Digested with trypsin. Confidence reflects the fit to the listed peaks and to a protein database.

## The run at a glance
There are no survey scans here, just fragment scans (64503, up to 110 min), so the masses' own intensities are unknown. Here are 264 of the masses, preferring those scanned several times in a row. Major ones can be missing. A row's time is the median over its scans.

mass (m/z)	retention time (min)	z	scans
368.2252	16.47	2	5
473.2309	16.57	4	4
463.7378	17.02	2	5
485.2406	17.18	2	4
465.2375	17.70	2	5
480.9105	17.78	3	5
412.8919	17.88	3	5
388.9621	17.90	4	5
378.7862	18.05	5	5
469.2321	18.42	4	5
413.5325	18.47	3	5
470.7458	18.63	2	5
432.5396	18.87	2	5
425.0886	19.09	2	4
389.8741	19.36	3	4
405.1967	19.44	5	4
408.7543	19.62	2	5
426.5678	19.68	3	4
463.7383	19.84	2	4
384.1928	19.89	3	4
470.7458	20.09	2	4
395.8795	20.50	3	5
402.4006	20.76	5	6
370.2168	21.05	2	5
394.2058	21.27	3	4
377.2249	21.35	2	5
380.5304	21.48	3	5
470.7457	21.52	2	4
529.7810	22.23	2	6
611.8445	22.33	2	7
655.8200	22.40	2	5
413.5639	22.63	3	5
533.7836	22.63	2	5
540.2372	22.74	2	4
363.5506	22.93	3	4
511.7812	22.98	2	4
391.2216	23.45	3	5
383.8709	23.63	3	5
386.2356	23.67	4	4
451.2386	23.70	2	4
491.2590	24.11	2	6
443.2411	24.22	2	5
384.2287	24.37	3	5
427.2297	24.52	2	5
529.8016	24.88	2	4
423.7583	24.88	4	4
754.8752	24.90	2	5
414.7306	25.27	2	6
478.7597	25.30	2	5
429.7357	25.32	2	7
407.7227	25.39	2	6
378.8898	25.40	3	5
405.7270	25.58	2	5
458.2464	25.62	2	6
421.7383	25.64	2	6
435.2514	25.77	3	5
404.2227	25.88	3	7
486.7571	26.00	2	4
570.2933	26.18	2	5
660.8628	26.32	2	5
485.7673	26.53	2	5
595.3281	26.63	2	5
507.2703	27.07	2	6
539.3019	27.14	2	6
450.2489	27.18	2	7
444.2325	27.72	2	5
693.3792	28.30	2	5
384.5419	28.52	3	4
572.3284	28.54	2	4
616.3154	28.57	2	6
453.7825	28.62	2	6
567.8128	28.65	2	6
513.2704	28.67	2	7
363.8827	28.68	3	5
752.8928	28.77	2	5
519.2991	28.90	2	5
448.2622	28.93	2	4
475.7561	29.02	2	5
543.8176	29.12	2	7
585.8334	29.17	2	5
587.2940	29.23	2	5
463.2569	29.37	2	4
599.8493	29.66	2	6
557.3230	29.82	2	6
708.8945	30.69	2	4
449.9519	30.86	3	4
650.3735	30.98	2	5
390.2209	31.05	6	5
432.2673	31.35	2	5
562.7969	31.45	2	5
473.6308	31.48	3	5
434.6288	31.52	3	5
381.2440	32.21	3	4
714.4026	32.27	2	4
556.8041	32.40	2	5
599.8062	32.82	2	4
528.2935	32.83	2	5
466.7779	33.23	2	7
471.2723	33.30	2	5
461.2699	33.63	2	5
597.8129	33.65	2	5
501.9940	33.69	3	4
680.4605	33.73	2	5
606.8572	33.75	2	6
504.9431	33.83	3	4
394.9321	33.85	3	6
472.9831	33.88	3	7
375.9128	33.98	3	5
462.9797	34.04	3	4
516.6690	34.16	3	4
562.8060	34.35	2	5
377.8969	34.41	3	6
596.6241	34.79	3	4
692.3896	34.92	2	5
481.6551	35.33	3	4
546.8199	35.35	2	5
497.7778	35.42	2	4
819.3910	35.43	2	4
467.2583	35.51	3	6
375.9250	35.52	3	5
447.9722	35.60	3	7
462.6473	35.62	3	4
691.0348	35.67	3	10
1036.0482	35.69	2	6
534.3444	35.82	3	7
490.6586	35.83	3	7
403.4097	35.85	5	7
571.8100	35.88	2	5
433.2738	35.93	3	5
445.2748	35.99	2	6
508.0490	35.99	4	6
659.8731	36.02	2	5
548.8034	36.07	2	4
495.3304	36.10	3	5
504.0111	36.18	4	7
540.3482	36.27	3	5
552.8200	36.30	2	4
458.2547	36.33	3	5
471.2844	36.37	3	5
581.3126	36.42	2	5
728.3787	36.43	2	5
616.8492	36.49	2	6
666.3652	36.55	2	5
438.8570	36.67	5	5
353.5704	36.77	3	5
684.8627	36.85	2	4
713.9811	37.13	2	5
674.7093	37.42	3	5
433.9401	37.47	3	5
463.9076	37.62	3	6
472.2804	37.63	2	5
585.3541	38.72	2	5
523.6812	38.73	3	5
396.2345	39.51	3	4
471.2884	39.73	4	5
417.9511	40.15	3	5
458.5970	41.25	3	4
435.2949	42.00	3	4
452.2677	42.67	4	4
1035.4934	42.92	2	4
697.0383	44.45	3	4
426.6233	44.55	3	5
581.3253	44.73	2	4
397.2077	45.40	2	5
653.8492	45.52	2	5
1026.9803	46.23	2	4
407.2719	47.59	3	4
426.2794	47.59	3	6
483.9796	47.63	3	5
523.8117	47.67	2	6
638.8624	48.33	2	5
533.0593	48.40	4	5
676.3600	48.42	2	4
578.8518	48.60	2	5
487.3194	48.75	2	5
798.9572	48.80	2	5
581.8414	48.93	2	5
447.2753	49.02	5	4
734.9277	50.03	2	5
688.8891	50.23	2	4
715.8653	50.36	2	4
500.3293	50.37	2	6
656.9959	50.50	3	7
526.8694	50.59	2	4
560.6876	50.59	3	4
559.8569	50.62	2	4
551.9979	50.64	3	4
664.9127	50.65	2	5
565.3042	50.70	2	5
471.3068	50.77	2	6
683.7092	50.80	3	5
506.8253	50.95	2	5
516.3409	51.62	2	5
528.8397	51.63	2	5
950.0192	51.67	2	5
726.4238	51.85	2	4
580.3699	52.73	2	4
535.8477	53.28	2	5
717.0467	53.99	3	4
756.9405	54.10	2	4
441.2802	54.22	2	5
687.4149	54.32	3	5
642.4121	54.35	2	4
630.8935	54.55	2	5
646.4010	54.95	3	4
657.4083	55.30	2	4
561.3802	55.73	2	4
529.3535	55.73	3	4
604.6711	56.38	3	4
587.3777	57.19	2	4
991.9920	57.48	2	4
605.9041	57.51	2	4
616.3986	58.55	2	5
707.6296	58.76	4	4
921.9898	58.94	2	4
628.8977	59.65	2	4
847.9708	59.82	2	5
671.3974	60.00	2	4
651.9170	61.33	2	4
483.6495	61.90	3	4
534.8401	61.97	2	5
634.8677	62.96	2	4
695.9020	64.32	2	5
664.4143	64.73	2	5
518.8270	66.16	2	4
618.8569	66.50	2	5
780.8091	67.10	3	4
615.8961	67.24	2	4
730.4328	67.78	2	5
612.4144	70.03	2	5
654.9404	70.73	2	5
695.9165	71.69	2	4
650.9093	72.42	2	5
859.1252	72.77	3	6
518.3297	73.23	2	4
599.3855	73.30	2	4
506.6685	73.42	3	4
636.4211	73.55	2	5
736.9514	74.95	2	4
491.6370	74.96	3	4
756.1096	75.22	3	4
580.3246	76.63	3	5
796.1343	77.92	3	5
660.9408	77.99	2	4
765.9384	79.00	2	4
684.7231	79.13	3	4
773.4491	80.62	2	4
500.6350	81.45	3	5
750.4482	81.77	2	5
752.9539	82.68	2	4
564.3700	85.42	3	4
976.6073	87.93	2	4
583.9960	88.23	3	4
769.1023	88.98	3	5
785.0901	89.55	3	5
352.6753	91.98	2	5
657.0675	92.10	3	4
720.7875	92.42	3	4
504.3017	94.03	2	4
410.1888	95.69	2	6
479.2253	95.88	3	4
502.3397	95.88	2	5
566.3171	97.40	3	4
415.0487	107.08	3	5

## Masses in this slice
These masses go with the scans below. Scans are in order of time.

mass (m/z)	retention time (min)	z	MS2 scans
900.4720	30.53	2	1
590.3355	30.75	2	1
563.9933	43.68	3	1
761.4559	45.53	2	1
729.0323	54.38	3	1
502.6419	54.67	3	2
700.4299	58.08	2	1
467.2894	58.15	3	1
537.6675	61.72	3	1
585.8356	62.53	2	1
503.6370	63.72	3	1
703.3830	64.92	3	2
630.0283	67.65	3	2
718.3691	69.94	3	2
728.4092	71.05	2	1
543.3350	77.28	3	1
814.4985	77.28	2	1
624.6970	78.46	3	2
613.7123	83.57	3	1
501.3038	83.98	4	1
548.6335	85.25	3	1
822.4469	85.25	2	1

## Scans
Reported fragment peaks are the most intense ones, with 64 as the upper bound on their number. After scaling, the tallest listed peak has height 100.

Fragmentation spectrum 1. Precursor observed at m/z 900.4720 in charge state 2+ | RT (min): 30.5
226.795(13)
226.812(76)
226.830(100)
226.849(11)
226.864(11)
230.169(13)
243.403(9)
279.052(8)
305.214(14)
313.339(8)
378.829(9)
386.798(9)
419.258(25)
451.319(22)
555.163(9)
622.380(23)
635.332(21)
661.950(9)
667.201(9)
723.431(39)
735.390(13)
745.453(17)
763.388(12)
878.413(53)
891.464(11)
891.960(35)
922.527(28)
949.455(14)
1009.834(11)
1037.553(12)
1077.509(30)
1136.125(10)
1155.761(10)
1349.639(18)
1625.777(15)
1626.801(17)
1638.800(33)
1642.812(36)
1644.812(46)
Marked peaks: 305.21 [intact tag], 419.26 [b1], 451.32 [y1], 622.38 [y3], 635.33 [b3], 723.43 [y4], 735.39 [a5], 763.39 [b5], 878.41 [b6], 891.46 [precursor-H2O^2], 891.96 [precursor-NH3^2], 922.53 [y6], 949.46 [b7], 1037.55 [y7], 1077.51 [b8]
Candidate sequences:
#1 (tmtpro)-NSEGADAQTGNK(tmtpro) (0.99)

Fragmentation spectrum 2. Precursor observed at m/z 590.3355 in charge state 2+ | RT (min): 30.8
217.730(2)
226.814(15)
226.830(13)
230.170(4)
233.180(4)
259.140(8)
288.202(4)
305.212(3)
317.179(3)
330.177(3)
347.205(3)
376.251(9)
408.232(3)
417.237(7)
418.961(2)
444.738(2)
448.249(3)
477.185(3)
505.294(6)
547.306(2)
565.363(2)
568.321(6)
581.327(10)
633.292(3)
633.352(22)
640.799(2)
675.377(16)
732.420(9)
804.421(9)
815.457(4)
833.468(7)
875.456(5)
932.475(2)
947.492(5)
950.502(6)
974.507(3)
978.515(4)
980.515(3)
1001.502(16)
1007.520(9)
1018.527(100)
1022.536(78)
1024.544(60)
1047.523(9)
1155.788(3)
Marked peaks: 259.14 [y2-NH3], 305.21 [intact tag], 330.18 [y3-NH3], 347.21 [y3], 376.25 [b1], 448.25 [y4], 505.29 [b2], 581.33 [precursor-H2O^2], 633.35 [b3], 675.38 [y6], 732.42 [b4], 804.42 [y7], 815.46 [b5-H2O], 833.47 [b5]
Candidate sequences:
#1 (tmtpro)-AEQVTATR (0.99)

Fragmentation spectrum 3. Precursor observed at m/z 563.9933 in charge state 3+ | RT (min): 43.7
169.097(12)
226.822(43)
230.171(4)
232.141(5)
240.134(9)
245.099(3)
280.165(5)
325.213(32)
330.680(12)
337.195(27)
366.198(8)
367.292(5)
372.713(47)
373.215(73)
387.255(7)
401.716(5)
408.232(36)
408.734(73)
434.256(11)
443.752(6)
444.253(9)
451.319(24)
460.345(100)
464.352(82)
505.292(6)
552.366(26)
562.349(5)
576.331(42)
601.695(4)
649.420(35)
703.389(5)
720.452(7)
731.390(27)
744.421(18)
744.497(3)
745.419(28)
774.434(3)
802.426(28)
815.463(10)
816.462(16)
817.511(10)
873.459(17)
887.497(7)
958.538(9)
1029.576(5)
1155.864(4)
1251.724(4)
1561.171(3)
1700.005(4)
Marked peaks: 240.13 [internal-PAA], 325.21 [y3^2], 434.26 [b1], 451.32 [y1], 552.37 [y2], 649.42 [y3], 703.39 [a4], 720.45 [y4], 731.39 [b4], 774.43 [a5], 802.43 [b5], 817.51 [y5], 873.46 [b6]
Candidate sequences:
#1 (tmtpro)-EEPAAAPAPTK(tmtpro) (0.99)

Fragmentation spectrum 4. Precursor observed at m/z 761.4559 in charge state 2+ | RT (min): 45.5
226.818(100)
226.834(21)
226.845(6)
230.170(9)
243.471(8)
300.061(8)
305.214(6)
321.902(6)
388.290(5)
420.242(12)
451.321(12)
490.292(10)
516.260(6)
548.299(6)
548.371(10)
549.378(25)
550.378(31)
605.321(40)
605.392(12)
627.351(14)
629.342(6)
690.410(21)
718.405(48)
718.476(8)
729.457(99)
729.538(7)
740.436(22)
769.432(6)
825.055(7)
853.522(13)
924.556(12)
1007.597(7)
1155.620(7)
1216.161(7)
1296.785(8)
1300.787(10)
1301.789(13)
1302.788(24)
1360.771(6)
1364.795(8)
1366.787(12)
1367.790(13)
Marked peaks: 305.21 [intact tag], 451.32 [y1], 490.29 [b2], 605.39 [y3-CH4SO], 627.35 [b3], 718.48 [y4-CH4SO], 729.46 [precursor-CH4SO^2], 740.44 [b4], 853.52 [b5], 924.56 [b6], 1007.60 [b7-CH4SO]
Candidate sequences:
#1 (tmtpro)-GQHLLAM(ox)K(tmtpro) (0.90)

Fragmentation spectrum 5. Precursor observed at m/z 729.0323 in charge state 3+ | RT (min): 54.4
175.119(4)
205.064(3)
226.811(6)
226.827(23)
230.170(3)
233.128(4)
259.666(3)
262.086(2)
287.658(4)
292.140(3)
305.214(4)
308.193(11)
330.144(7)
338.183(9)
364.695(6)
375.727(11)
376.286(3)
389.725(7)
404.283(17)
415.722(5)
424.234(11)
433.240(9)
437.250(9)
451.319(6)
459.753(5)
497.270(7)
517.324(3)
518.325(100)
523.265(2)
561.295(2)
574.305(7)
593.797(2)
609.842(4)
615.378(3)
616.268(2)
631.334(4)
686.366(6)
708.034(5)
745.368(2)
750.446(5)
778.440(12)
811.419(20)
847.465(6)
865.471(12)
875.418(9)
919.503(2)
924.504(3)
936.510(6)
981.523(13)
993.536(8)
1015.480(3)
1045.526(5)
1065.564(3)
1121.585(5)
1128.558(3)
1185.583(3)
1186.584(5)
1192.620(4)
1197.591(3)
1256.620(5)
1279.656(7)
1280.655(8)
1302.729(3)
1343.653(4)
Marked peaks: 175.12 [y1], 205.06 [internal-GM(ox)], 262.09 [internal-GM(ox)G], 287.66 [y4^2], 292.14 [internal-PGH], 305.21 [intact tag], 338.18 [y2], 364.70 [y6^2], 376.29 [a1], 404.28 [b1], 437.25 [y3], 518.33 [b2], 523.27 [y9^2], 574.31 [y4], 615.38 [b3], 631.33 [y5], 750.45 [a4], 778.44 [b4], 811.42 [y7-CH4SO], 847.47 [b5-H2O], 865.47 [b5], 875.42 [y7], 924.50 [y8-CH4SO], 936.51 [b6], 981.52 [y9-CH4SO], 993.54 [b7], 1045.53 [y9], 1128.56 [y10-CH4SO], 1185.58 [y11-CH4SO], 1197.59 [b9], 1256.62 [y12-CH4SO], 1343.65 [y13-CH4SO]
Candidate sequences:
#1 (tmtpro)-VNPYSAGM(ox)GLM(ox)PGHVYR (0.99)

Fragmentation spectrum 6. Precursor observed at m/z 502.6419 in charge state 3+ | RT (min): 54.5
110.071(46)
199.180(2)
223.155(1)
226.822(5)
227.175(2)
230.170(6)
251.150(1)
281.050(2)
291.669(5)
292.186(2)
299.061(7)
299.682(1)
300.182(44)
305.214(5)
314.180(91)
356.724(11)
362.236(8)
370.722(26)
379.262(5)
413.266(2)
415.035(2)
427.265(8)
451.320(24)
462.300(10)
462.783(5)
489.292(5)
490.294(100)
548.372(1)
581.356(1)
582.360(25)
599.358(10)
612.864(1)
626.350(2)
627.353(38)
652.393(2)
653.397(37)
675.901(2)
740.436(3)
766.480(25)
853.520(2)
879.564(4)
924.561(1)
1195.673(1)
Against scan 4, this peptide measures about 15.99 Da lighter. The peaks in common include scan 4's b2, b3, b4, b5, b6 and y1.
Marked peaks: 110.07 [imm(H)], 199.18 [internal-LL-CO], 223.16 [internal-HL-CO], 227.18 [internal-LL], 251.15 [internal-HL], 305.21 [intact tag], 314.18 [b3^2], 362.24 [b1], 370.72 [b4^2], 427.27 [b5^2], 451.32 [y1], 462.30 [a2], 462.78 [b6^2], 490.29 [b2], 582.36 [y2], 599.36 [a3], 627.35 [b3], 653.40 [y3], 740.44 [b4], 766.48 [y4], 853.52 [b5], 879.56 [y5], 924.56 [b6]
Candidate sequences:
#1 (tmtpro)-GQHLLAMK(tmtpro) (0.99)

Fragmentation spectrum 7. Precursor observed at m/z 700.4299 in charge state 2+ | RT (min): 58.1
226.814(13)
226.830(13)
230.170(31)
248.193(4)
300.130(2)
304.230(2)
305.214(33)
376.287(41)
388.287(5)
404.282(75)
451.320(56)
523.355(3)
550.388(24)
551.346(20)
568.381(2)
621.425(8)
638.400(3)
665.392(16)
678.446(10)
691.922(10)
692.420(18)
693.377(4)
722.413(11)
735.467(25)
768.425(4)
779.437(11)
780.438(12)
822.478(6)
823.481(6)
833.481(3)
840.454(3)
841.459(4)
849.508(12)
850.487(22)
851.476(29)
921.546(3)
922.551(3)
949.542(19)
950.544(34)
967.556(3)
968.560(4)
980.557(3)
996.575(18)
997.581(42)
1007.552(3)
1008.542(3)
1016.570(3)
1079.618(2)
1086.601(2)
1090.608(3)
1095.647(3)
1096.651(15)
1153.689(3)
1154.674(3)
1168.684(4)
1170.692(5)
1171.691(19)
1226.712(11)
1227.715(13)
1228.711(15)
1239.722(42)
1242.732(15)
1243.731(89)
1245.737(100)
Marked peaks: 300.13 [internal-NGGA], 305.21 [intact tag], 376.29 [a1], 404.28 [b1], 451.32 [y1], 523.36 [a2], 550.39 [y2], 551.35 [b2], 621.43 [y3], 665.39 [b3], 678.45 [y4], 691.92 [precursor-NH3^2], 722.41 [b4], 735.47 [y5], 779.44 [b5], 849.51 [y6], 921.55 [a7], 949.54 [b7], 996.58 [y7]
Candidate sequences:
#1 (tmtpro)-VFNGGAVK(tmtpro) (0.99)

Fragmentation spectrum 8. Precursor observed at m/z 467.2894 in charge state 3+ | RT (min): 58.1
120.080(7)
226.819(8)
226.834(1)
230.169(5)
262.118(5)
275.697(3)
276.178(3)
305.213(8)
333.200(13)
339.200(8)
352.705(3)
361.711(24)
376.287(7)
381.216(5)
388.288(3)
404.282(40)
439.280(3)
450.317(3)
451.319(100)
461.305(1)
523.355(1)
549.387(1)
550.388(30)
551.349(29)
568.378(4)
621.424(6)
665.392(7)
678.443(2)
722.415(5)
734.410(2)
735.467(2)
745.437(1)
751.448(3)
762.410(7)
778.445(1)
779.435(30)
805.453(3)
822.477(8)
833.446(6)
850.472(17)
The same neutral mass as scan 7, in a different charge state and at about the same time. Recurring here: that scan's b3, b4, b5, y1, y2, y3, y4 and y5.
Marked peaks: 120.08 [imm(F)], 262.12 [internal-FN], 275.70 [y2^2], 305.21 [intact tag], 376.29 [a1], 404.28 [b1], 451.32 [y1], 523.36 [a2], 550.39 [y2], 551.35 [b2], 621.42 [y3], 665.39 [b3], 678.44 [y4], 722.42 [b4], 735.47 [y5], 762.41 [b5-NH3], 779.44 [b5], 822.48 [a6], 833.45 [b6-NH3], 850.47 [b6]
Candidate sequences:
#1 (tmtpro)-VFNGGAVK(tmtpro) (0.99)

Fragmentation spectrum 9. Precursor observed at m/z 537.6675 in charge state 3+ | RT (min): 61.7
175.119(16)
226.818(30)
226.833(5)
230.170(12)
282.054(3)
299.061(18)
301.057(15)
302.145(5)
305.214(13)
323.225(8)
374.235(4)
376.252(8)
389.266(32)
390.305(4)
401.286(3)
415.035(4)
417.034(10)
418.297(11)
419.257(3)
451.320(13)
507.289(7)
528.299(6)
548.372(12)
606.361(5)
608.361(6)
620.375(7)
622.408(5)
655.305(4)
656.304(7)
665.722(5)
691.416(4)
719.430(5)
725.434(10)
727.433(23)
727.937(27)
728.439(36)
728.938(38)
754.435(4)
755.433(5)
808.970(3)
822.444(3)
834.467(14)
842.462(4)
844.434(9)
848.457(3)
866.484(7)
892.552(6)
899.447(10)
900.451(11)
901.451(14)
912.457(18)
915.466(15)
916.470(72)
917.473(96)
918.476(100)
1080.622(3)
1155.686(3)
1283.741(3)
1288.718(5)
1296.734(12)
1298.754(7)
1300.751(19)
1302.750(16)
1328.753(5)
Marked peaks: 175.12 [y1], 305.21 [intact tag], 376.25 [b1], 389.27 [y4^2], 507.29 [b2], 620.38 [b3], 834.47 [b5], 892.55 [y5]
Candidate sequences:
#1 (tmtpro)-AMLVDVAK(tmtpro)R (0.90)

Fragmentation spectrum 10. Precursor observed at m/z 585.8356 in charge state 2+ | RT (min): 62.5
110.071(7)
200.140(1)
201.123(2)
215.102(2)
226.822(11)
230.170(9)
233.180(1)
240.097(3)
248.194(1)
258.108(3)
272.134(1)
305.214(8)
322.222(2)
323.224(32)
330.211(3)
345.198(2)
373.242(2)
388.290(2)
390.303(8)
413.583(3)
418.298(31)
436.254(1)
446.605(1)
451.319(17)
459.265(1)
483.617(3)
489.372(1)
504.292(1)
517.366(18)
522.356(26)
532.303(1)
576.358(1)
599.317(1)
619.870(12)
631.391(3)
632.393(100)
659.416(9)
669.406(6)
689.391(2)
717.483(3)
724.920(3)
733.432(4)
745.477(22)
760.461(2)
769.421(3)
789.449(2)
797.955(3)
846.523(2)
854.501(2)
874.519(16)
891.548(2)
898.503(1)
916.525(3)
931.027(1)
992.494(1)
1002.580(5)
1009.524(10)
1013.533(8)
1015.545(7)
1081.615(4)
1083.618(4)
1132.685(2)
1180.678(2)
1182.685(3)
Marked peaks: 272.13 [y2-NH3], 305.21 [intact tag], 436.25 [b1], 459.27 [y4], 599.32 [b2], 769.42 [b4]
Candidate sequences:
#1 (tmtpro)-MYLGLNR (0.90)

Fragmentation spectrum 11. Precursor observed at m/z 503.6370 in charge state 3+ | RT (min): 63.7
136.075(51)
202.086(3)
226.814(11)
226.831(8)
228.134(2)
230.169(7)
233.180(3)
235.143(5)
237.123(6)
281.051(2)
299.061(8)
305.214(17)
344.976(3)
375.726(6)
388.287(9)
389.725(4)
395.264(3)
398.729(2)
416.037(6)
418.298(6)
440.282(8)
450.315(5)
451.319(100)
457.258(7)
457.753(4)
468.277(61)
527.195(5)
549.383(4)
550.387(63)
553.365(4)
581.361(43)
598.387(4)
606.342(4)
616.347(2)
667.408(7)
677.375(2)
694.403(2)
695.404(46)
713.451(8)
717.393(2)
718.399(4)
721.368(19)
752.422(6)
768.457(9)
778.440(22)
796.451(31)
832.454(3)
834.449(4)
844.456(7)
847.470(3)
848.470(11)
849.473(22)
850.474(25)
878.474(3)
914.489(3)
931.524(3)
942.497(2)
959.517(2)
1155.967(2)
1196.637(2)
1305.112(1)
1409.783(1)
Marked peaks: 136.08 [imm(Y)], 228.13 [internal-LN], 305.21 [intact tag], 440.28 [a1], 451.32 [y1], 468.28 [b1], 550.39 [y2], 553.37 [a2], 581.36 [b2], 667.41 [a3], 695.40 [b3], 713.45 [y3], 768.46 [a4], 778.44 [b4-H2O], 796.45 [b4], 931.52 [a5], 959.52 [b5]
Candidate sequences:
#1 (tmtpro)-YLNTYVK(tmtpro) (0.99)

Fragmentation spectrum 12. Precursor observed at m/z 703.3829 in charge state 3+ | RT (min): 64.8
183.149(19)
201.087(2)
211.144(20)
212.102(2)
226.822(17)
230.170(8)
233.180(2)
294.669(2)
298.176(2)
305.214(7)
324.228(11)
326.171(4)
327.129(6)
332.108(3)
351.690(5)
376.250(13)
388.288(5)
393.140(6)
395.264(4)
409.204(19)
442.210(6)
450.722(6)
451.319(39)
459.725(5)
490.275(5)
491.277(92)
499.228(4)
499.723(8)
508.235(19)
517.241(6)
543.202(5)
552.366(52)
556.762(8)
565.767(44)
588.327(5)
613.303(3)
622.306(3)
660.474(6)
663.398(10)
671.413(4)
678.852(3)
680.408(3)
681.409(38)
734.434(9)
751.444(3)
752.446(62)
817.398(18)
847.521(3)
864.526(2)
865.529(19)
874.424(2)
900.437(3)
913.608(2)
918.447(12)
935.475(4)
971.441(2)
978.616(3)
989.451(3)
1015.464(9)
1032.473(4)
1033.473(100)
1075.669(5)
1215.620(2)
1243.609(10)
Marked peaks: 183.15 [internal-PL-CO], 201.09 [internal-AE], 211.14 [internal-PL], 212.10 [internal-PN], 305.21 [intact tag], 324.23 [internal-PLL], 326.17 [internal-DPL], 327.13 [internal-DPN], 332.11 [internal-DTD], 376.25 [b1], 395.26 [internal-PLLA], 451.32 [y1], 491.28 [b2], 543.20 [internal-PNDTD], 552.37 [y2], 588.33 [b3], 663.40 [y3-H2O], 681.41 [y3], 734.43 [y4-H2O], 752.45 [y4], 817.40 [b5], 847.52 [y5-H2O], 865.53 [y5], 900.44 [b6-H2O], 918.45 [b6], 978.62 [y6], 1015.46 [b7-H2O], 1033.47 [b7], 1075.67 [y7], 1215.62 [a9], 1243.61 [b9]
Candidate sequences:
#1 (tmtpro)-ADPNDTDPLLAETK(tmtpro) (0.99)

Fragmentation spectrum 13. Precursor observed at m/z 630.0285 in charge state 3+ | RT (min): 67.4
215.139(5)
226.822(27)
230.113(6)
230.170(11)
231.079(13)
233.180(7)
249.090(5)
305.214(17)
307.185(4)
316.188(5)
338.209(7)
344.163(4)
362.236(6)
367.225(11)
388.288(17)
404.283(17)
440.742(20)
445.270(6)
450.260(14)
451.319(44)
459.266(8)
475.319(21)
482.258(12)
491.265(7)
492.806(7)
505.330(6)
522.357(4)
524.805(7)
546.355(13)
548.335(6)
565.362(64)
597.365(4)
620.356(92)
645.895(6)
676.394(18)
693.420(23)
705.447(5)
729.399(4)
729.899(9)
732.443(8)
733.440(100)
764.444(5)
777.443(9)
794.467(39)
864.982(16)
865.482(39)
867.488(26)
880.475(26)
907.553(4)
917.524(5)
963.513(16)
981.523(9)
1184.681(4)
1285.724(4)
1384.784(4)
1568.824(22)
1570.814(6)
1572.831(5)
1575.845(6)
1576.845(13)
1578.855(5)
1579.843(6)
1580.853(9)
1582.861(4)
Marked peaks: 215.14 [internal-TL], 230.11 [internal-TQ], 231.08 [internal-M(ox)T-H2O], 249.09 [internal-M(ox)T], 305.21 [intact tag], 316.19 [internal-TLT], 404.28 [b1], 445.27 [y5-H2O^2], 451.32 [y1], 505.33 [b2], 548.34 [y2-NH3], 565.36 [y2], 620.36 [b3], 676.39 [y3-NH3], 693.42 [y3], 705.45 [a4], 733.44 [b4], 777.44 [y4-NH3], 794.47 [y4], 880.48 [b5], 907.55 [y5], 917.52 [b6-CH4SO], 963.51 [b6-H2O], 981.52 [b6]
Candidate sequences:
#1 (tmtpro)-VTDLM(ox)TLTQNK(tmtpro) (0.99)

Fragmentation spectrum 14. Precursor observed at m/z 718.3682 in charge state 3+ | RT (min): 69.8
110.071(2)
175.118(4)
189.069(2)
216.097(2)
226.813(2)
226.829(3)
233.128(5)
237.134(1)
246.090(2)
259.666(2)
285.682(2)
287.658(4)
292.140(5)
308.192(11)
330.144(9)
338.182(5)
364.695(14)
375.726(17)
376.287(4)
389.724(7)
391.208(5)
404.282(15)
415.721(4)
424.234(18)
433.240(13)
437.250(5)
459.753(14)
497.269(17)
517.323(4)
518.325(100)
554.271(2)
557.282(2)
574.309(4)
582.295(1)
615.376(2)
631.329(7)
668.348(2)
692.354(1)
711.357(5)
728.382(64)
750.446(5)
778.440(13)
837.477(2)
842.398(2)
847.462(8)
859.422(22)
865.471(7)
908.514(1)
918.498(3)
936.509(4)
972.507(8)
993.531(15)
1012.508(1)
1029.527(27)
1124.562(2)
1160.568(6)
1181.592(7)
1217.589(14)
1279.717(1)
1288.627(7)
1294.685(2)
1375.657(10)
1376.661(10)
Compared with scan 5, this peptide measures about 31.99 Da lighter. The peaks in common include scan 5's b7, y1, y2, y3, y4, y4^2, y5 and y6^2.
Marked peaks: 110.07 [imm(H)], 175.12 [y1], 189.07 [internal-GM], 216.10 [internal-SAG], 237.13 [internal-HV], 246.09 [internal-GMG], 287.66 [y4^2], 292.14 [internal-PGH], 338.18 [y2], 364.70 [y6^2], 376.29 [a1], 391.21 [internal-PGHV], 404.28 [b1], 437.25 [y3], 518.33 [b2], 554.27 [internal-PGHVY], 557.28 [y4-NH3], 574.31 [y4], 615.38 [b3], 631.33 [y5], 711.36 [y6-NH3], 728.38 [y6], 750.45 [a4], 778.44 [b4], 837.48 [a5], 842.40 [y7-NH3], 847.46 [b5-H2O], 859.42 [y7], 865.47 [b5], 908.51 [a6], 918.50 [b6-H2O], 936.51 [b6], 972.51 [y8], 993.53 [b7], 1012.51 [y9-NH3], 1029.53 [y9], 1124.56 [b8], 1160.57 [y10], 1181.59 [b9], 1217.59 [y11], 1288.63 [y12], 1294.69 [b10], 1375.66 [y13], 1376.66 [y13 M+1]
Candidate sequences:
#1 (tmtpro)-VNPYSAGMGLMPGHVYR (0.99)

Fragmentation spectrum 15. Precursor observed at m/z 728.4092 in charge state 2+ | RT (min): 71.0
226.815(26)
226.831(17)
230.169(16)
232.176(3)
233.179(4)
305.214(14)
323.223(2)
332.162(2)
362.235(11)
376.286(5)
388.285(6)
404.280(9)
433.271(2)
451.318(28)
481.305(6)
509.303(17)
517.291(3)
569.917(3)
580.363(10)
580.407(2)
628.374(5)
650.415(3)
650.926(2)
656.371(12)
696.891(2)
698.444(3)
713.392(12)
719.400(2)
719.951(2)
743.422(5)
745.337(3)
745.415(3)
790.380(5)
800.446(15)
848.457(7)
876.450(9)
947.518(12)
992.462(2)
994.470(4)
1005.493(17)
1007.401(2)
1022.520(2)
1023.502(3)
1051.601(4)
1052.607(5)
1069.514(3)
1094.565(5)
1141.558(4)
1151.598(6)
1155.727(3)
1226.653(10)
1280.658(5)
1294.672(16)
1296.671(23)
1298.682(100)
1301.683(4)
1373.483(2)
Marked peaks: 305.21 [intact tag], 362.24 [b1], 451.32 [y1], 481.31 [a2], 509.30 [b2], 580.36 [y2], 628.37 [a3], 656.37 [b3], 713.39 [b4], 719.40 [precursor-H2O^2], 743.42 [y3], 800.45 [y4], 848.46 [a5], 876.45 [b5], 947.52 [y5], 1005.49 [b6]
Candidate sequences:
#1 (tmtpro)-GFFGYEK(tmtpro) (0.99)

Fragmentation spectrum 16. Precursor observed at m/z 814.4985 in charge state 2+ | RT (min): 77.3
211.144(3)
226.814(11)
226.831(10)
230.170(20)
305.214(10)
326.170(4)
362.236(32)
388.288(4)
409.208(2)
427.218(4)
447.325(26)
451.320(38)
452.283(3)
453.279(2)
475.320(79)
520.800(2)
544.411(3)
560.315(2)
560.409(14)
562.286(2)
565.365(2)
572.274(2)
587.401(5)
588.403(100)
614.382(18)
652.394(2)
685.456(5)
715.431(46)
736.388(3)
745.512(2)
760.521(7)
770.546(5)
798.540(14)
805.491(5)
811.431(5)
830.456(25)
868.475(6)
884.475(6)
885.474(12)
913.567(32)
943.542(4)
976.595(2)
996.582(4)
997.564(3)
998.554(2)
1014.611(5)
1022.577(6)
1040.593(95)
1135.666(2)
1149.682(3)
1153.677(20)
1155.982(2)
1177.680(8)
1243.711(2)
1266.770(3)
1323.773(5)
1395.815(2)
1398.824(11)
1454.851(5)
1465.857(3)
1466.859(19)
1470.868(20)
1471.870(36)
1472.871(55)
Marked peaks: 211.14 [internal-LP], 305.21 [intact tag], 326.17 [internal-PID], 362.24 [b1], 427.22 [internal-PIDT], 447.33 [a2], 451.32 [y1], 475.32 [b2], 520.80 [y6^2], 560.41 [a3], 588.40 [b3], 614.38 [y2], 685.46 [b4], 715.43 [y3], 770.55 [a5], 798.54 [b5], 805.49 [precursor-H2O^2], 830.46 [y4], 913.57 [b6], 943.54 [y5], 1014.61 [b7], 1022.58 [y6-H2O], 1040.59 [y6], 1135.67 [y7-H2O], 1149.68 [a8], 1153.68 [y7], 1177.68 [b8], 1266.77 [y8]
Candidate sequences:
#1 (tmtpro)-GILPIDTYK(tmtpro) (0.99)

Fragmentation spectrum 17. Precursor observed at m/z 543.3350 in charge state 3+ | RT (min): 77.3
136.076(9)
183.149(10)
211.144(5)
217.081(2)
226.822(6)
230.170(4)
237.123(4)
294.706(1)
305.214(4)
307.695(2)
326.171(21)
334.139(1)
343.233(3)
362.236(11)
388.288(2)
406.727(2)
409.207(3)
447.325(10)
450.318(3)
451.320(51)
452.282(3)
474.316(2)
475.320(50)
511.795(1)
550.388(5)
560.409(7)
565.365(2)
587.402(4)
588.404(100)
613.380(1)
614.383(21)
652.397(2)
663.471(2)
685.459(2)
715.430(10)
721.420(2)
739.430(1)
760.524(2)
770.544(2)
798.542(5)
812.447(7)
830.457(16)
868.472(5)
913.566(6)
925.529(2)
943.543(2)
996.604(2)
The same neutral mass as scan 16, at another charge and at about the same time. Recurring here: scan 16's b4, b5, b6, y1, y2, y3, y4 and y5.
Marked peaks: 136.08 [imm(Y)], 183.15 [internal-LP-CO], 211.14 [internal-LP], 217.08 [internal-DT], 305.21 [intact tag], 307.70 [y2^2], 326.17 [internal-PID], 362.24 [b1], 406.73 [y4-H2O^2], 447.33 [a2], 451.32 [y1], 475.32 [b2], 511.80 [y6-H2O^2], 560.41 [a3], 588.40 [b3], 614.38 [y2], 685.46 [b4], 715.43 [y3], 770.54 [a5], 798.54 [b5], 812.45 [y4-H2O], 830.46 [y4], 913.57 [b6], 925.53 [y5-H2O], 943.54 [y5], 996.60 [b7-H2O]
Candidate sequences:
#1 (tmtpro)-GILPIDTYK(tmtpro) (0.99)

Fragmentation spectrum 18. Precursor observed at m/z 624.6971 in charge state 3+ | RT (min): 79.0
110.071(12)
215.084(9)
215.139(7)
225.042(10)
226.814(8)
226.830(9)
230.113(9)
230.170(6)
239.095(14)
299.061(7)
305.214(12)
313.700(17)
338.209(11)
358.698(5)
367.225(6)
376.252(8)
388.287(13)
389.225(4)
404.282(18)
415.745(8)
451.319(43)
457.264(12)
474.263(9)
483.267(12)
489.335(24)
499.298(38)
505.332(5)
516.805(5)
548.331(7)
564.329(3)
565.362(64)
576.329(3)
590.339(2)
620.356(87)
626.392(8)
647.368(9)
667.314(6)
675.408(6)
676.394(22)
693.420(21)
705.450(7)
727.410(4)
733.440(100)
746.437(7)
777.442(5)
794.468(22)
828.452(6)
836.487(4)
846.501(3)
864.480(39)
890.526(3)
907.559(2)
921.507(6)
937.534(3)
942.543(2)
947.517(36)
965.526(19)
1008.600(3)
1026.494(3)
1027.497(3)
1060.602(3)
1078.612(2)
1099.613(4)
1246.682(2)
Against scan 13, the neutral mass is about 15.99 Da lighter. Recurring here: scan 13's b2, b3, b4, y1, y2, y3, y4 and y5. Moved by the same mass: scan 13's b5 to 864.48, b6 to 965.53.
Marked peaks: 215.14 [internal-TL], 230.11 [internal-TQ], 305.21 [intact tag], 389.23 [y4-NH3^2], 404.28 [b1], 451.32 [y1], 505.33 [b2], 548.33 [y2-NH3], 565.36 [y2], 620.36 [b3], 675.41 [y3-H2O], 676.39 [y3-NH3], 693.42 [y3], 705.45 [a4], 733.44 [b4], 777.44 [y4-NH3], 794.47 [y4], 836.49 [a5], 864.48 [b5], 890.53 [y5-NH3], 907.56 [y5], 937.53 [a6], 947.52 [b6-H2O], 965.53 [b6], 1008.60 [y6], 1060.60 [b7-H2O], 1078.61 [b7]
Candidate sequences:
#1 (tmtpro)-VTDLMTLTQNK(tmtpro) (0.99)

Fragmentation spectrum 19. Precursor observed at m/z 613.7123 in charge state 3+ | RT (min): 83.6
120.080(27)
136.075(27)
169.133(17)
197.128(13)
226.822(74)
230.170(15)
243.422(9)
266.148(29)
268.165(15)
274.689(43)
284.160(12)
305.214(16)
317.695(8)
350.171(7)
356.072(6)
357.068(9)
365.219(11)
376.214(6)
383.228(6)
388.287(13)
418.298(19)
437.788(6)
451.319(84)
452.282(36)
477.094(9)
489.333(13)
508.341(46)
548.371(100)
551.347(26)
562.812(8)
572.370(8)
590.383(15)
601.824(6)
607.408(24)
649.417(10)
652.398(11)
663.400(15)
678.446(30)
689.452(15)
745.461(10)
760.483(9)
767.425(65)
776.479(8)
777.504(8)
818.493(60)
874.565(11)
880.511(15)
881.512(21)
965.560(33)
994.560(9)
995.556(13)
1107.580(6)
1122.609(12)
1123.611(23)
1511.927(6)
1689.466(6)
Marked peaks: 120.08 [imm(F)], 268.17 [internal-PVA], 305.21 [intact tag], 418.30 [b1], 437.79 [y6^2], 451.32 [y1], 489.33 [b2], 508.34 [y2], 572.37 [b3-H2O], 590.38 [b3], 607.41 [y3], 678.45 [y4], 689.45 [b4], 760.48 [y5-NH3], 818.49 [b5], 874.57 [y6], 965.56 [b6]
Candidate sequences:
#1 (tmtpro)-LATVEFPVAVGK(tmtpro) (0.99)
Likely interfering peptide: (tmtpro)-FVTDLNQPVSVYMTPK(tmtpro) (4+), giving 548.37 [y2], 551.35 [b2], 649.42 [y3], 652.40 [b3], 767.43 [b4], 880.51 [b5], 1122.61 [b7]

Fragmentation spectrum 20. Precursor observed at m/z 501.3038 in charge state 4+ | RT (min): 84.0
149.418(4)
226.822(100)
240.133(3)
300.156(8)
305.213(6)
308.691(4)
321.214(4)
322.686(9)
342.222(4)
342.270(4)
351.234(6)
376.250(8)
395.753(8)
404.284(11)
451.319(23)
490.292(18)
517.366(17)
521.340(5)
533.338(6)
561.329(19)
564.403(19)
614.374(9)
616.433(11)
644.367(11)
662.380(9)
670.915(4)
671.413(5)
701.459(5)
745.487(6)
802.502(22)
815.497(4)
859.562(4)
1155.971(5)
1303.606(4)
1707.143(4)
Marked peaks: 300.16 [internal-LGE], 305.21 [intact tag], 351.23 [y3^2], 376.25 [b1], 451.32 [y1], 490.29 [b2], 521.34 [y6^2], 533.34 [a3], 561.33 [b3], 564.40 [y2], 614.37 [y8^2], 644.37 [b4-H2O], 662.38 [b4], 670.92 [y9^2], 671.41 [y9^2 M+1], 701.46 [y3], 815.50 [y4]
Candidate sequences:
#1 (tmtpro)-ANATLGEIINHLK(tmtpro) (0.99)

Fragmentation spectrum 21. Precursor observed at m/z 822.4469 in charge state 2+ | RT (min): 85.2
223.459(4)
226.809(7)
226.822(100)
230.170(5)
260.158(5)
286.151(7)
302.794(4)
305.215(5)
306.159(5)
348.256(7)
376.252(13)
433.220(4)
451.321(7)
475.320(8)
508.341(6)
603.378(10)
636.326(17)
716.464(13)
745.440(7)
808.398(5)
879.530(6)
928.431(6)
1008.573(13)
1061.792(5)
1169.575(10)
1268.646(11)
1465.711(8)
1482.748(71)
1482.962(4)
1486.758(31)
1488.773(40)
Marked peaks: 286.15 [y2-NH3], 305.22 [intact tag], 348.26 [a1], 376.25 [b1], 433.22 [y3-NH3], 475.32 [b2], 603.38 [b3], 636.33 [y4], 716.46 [b4], 879.53 [b5], 928.43 [y6], 1008.57 [b6], 1169.58 [y8], 1268.65 [y9]
Candidate sequences:
#1 (tmtpro)-AVQLYEWFQR (0.99)

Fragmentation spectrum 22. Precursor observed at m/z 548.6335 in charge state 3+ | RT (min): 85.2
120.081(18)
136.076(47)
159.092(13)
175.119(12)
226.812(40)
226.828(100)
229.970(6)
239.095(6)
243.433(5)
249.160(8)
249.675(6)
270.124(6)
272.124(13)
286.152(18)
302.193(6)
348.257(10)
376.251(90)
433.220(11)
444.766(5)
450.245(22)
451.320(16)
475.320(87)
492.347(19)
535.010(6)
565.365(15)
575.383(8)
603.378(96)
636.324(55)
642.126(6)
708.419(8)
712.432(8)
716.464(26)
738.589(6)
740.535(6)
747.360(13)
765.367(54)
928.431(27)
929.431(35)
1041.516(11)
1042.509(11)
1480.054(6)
The same neutral mass as scan 21, at another charge and at about the same time. Shared peaks include that scan's b1, b2, b3, b4, y4 and y6.
Marked peaks: 120.08 [imm(F)], 136.08 [imm(Y)], 159.09 [imm(W)], 175.12 [y1], 286.15 [y2-NH3], 348.26 [a1], 376.25 [b1], 433.22 [y3-NH3], 450.25 [y3], 475.32 [b2], 575.38 [a3], 603.38 [b3], 636.32 [y4], 716.46 [b4], 747.36 [y5-H2O], 765.37 [y5], 928.43 [y6], 1041.52 [y7]
Candidate sequences:
#1 (tmtpro)-AVQLYEWFQR (0.99)

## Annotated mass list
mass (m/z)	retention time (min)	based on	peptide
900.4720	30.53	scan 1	(tmtpro)-NSEGADAQTGNK(tmtpro)
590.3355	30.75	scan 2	(tmtpro)-AEQVTATR
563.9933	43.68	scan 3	(tmtpro)-EEPAAAPAPTK(tmtpro)
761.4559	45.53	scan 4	(tmtpro)-GQHLLAM(ox)K(tmtpro)
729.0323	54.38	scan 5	(tmtpro)-VNPYSAGM(ox)GLM(ox)PGHVYR
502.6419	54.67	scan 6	(tmtpro)-GQHLLAMK(tmtpro)
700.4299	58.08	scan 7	(tmtpro)-VFNGGAVK(tmtpro)
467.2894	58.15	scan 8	(tmtpro)-VFNGGAVK(tmtpro)
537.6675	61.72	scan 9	(tmtpro)-AMLVDVAK(tmtpro)R
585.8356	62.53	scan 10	(tmtpro)-MYLGLNR
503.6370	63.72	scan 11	(tmtpro)-YLNTYVK(tmtpro)
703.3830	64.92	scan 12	(tmtpro)-ADPNDTDPLLAETK(tmtpro)
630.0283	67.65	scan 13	(tmtpro)-VTDLM(ox)TLTQNK(tmtpro)
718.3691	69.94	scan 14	(tmtpro)-VNPYSAGMGLMPGHVYR
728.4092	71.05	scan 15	(tmtpro)-GFFGYEK(tmtpro)
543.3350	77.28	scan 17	(tmtpro)-GILPIDTYK(tmtpro)
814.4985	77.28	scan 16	(tmtpro)-GILPIDTYK(tmtpro)
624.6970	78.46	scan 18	(tmtpro)-VTDLMTLTQNK(tmtpro)
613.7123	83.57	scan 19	(tmtpro)-LATVEFPVAVGK(tmtpro)
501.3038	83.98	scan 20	(tmtpro)-ANATLGEIINHLK(tmtpro)
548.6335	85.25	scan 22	(tmtpro)-AVQLYEWFQR
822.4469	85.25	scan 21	(tmtpro)-AVQLYEWFQR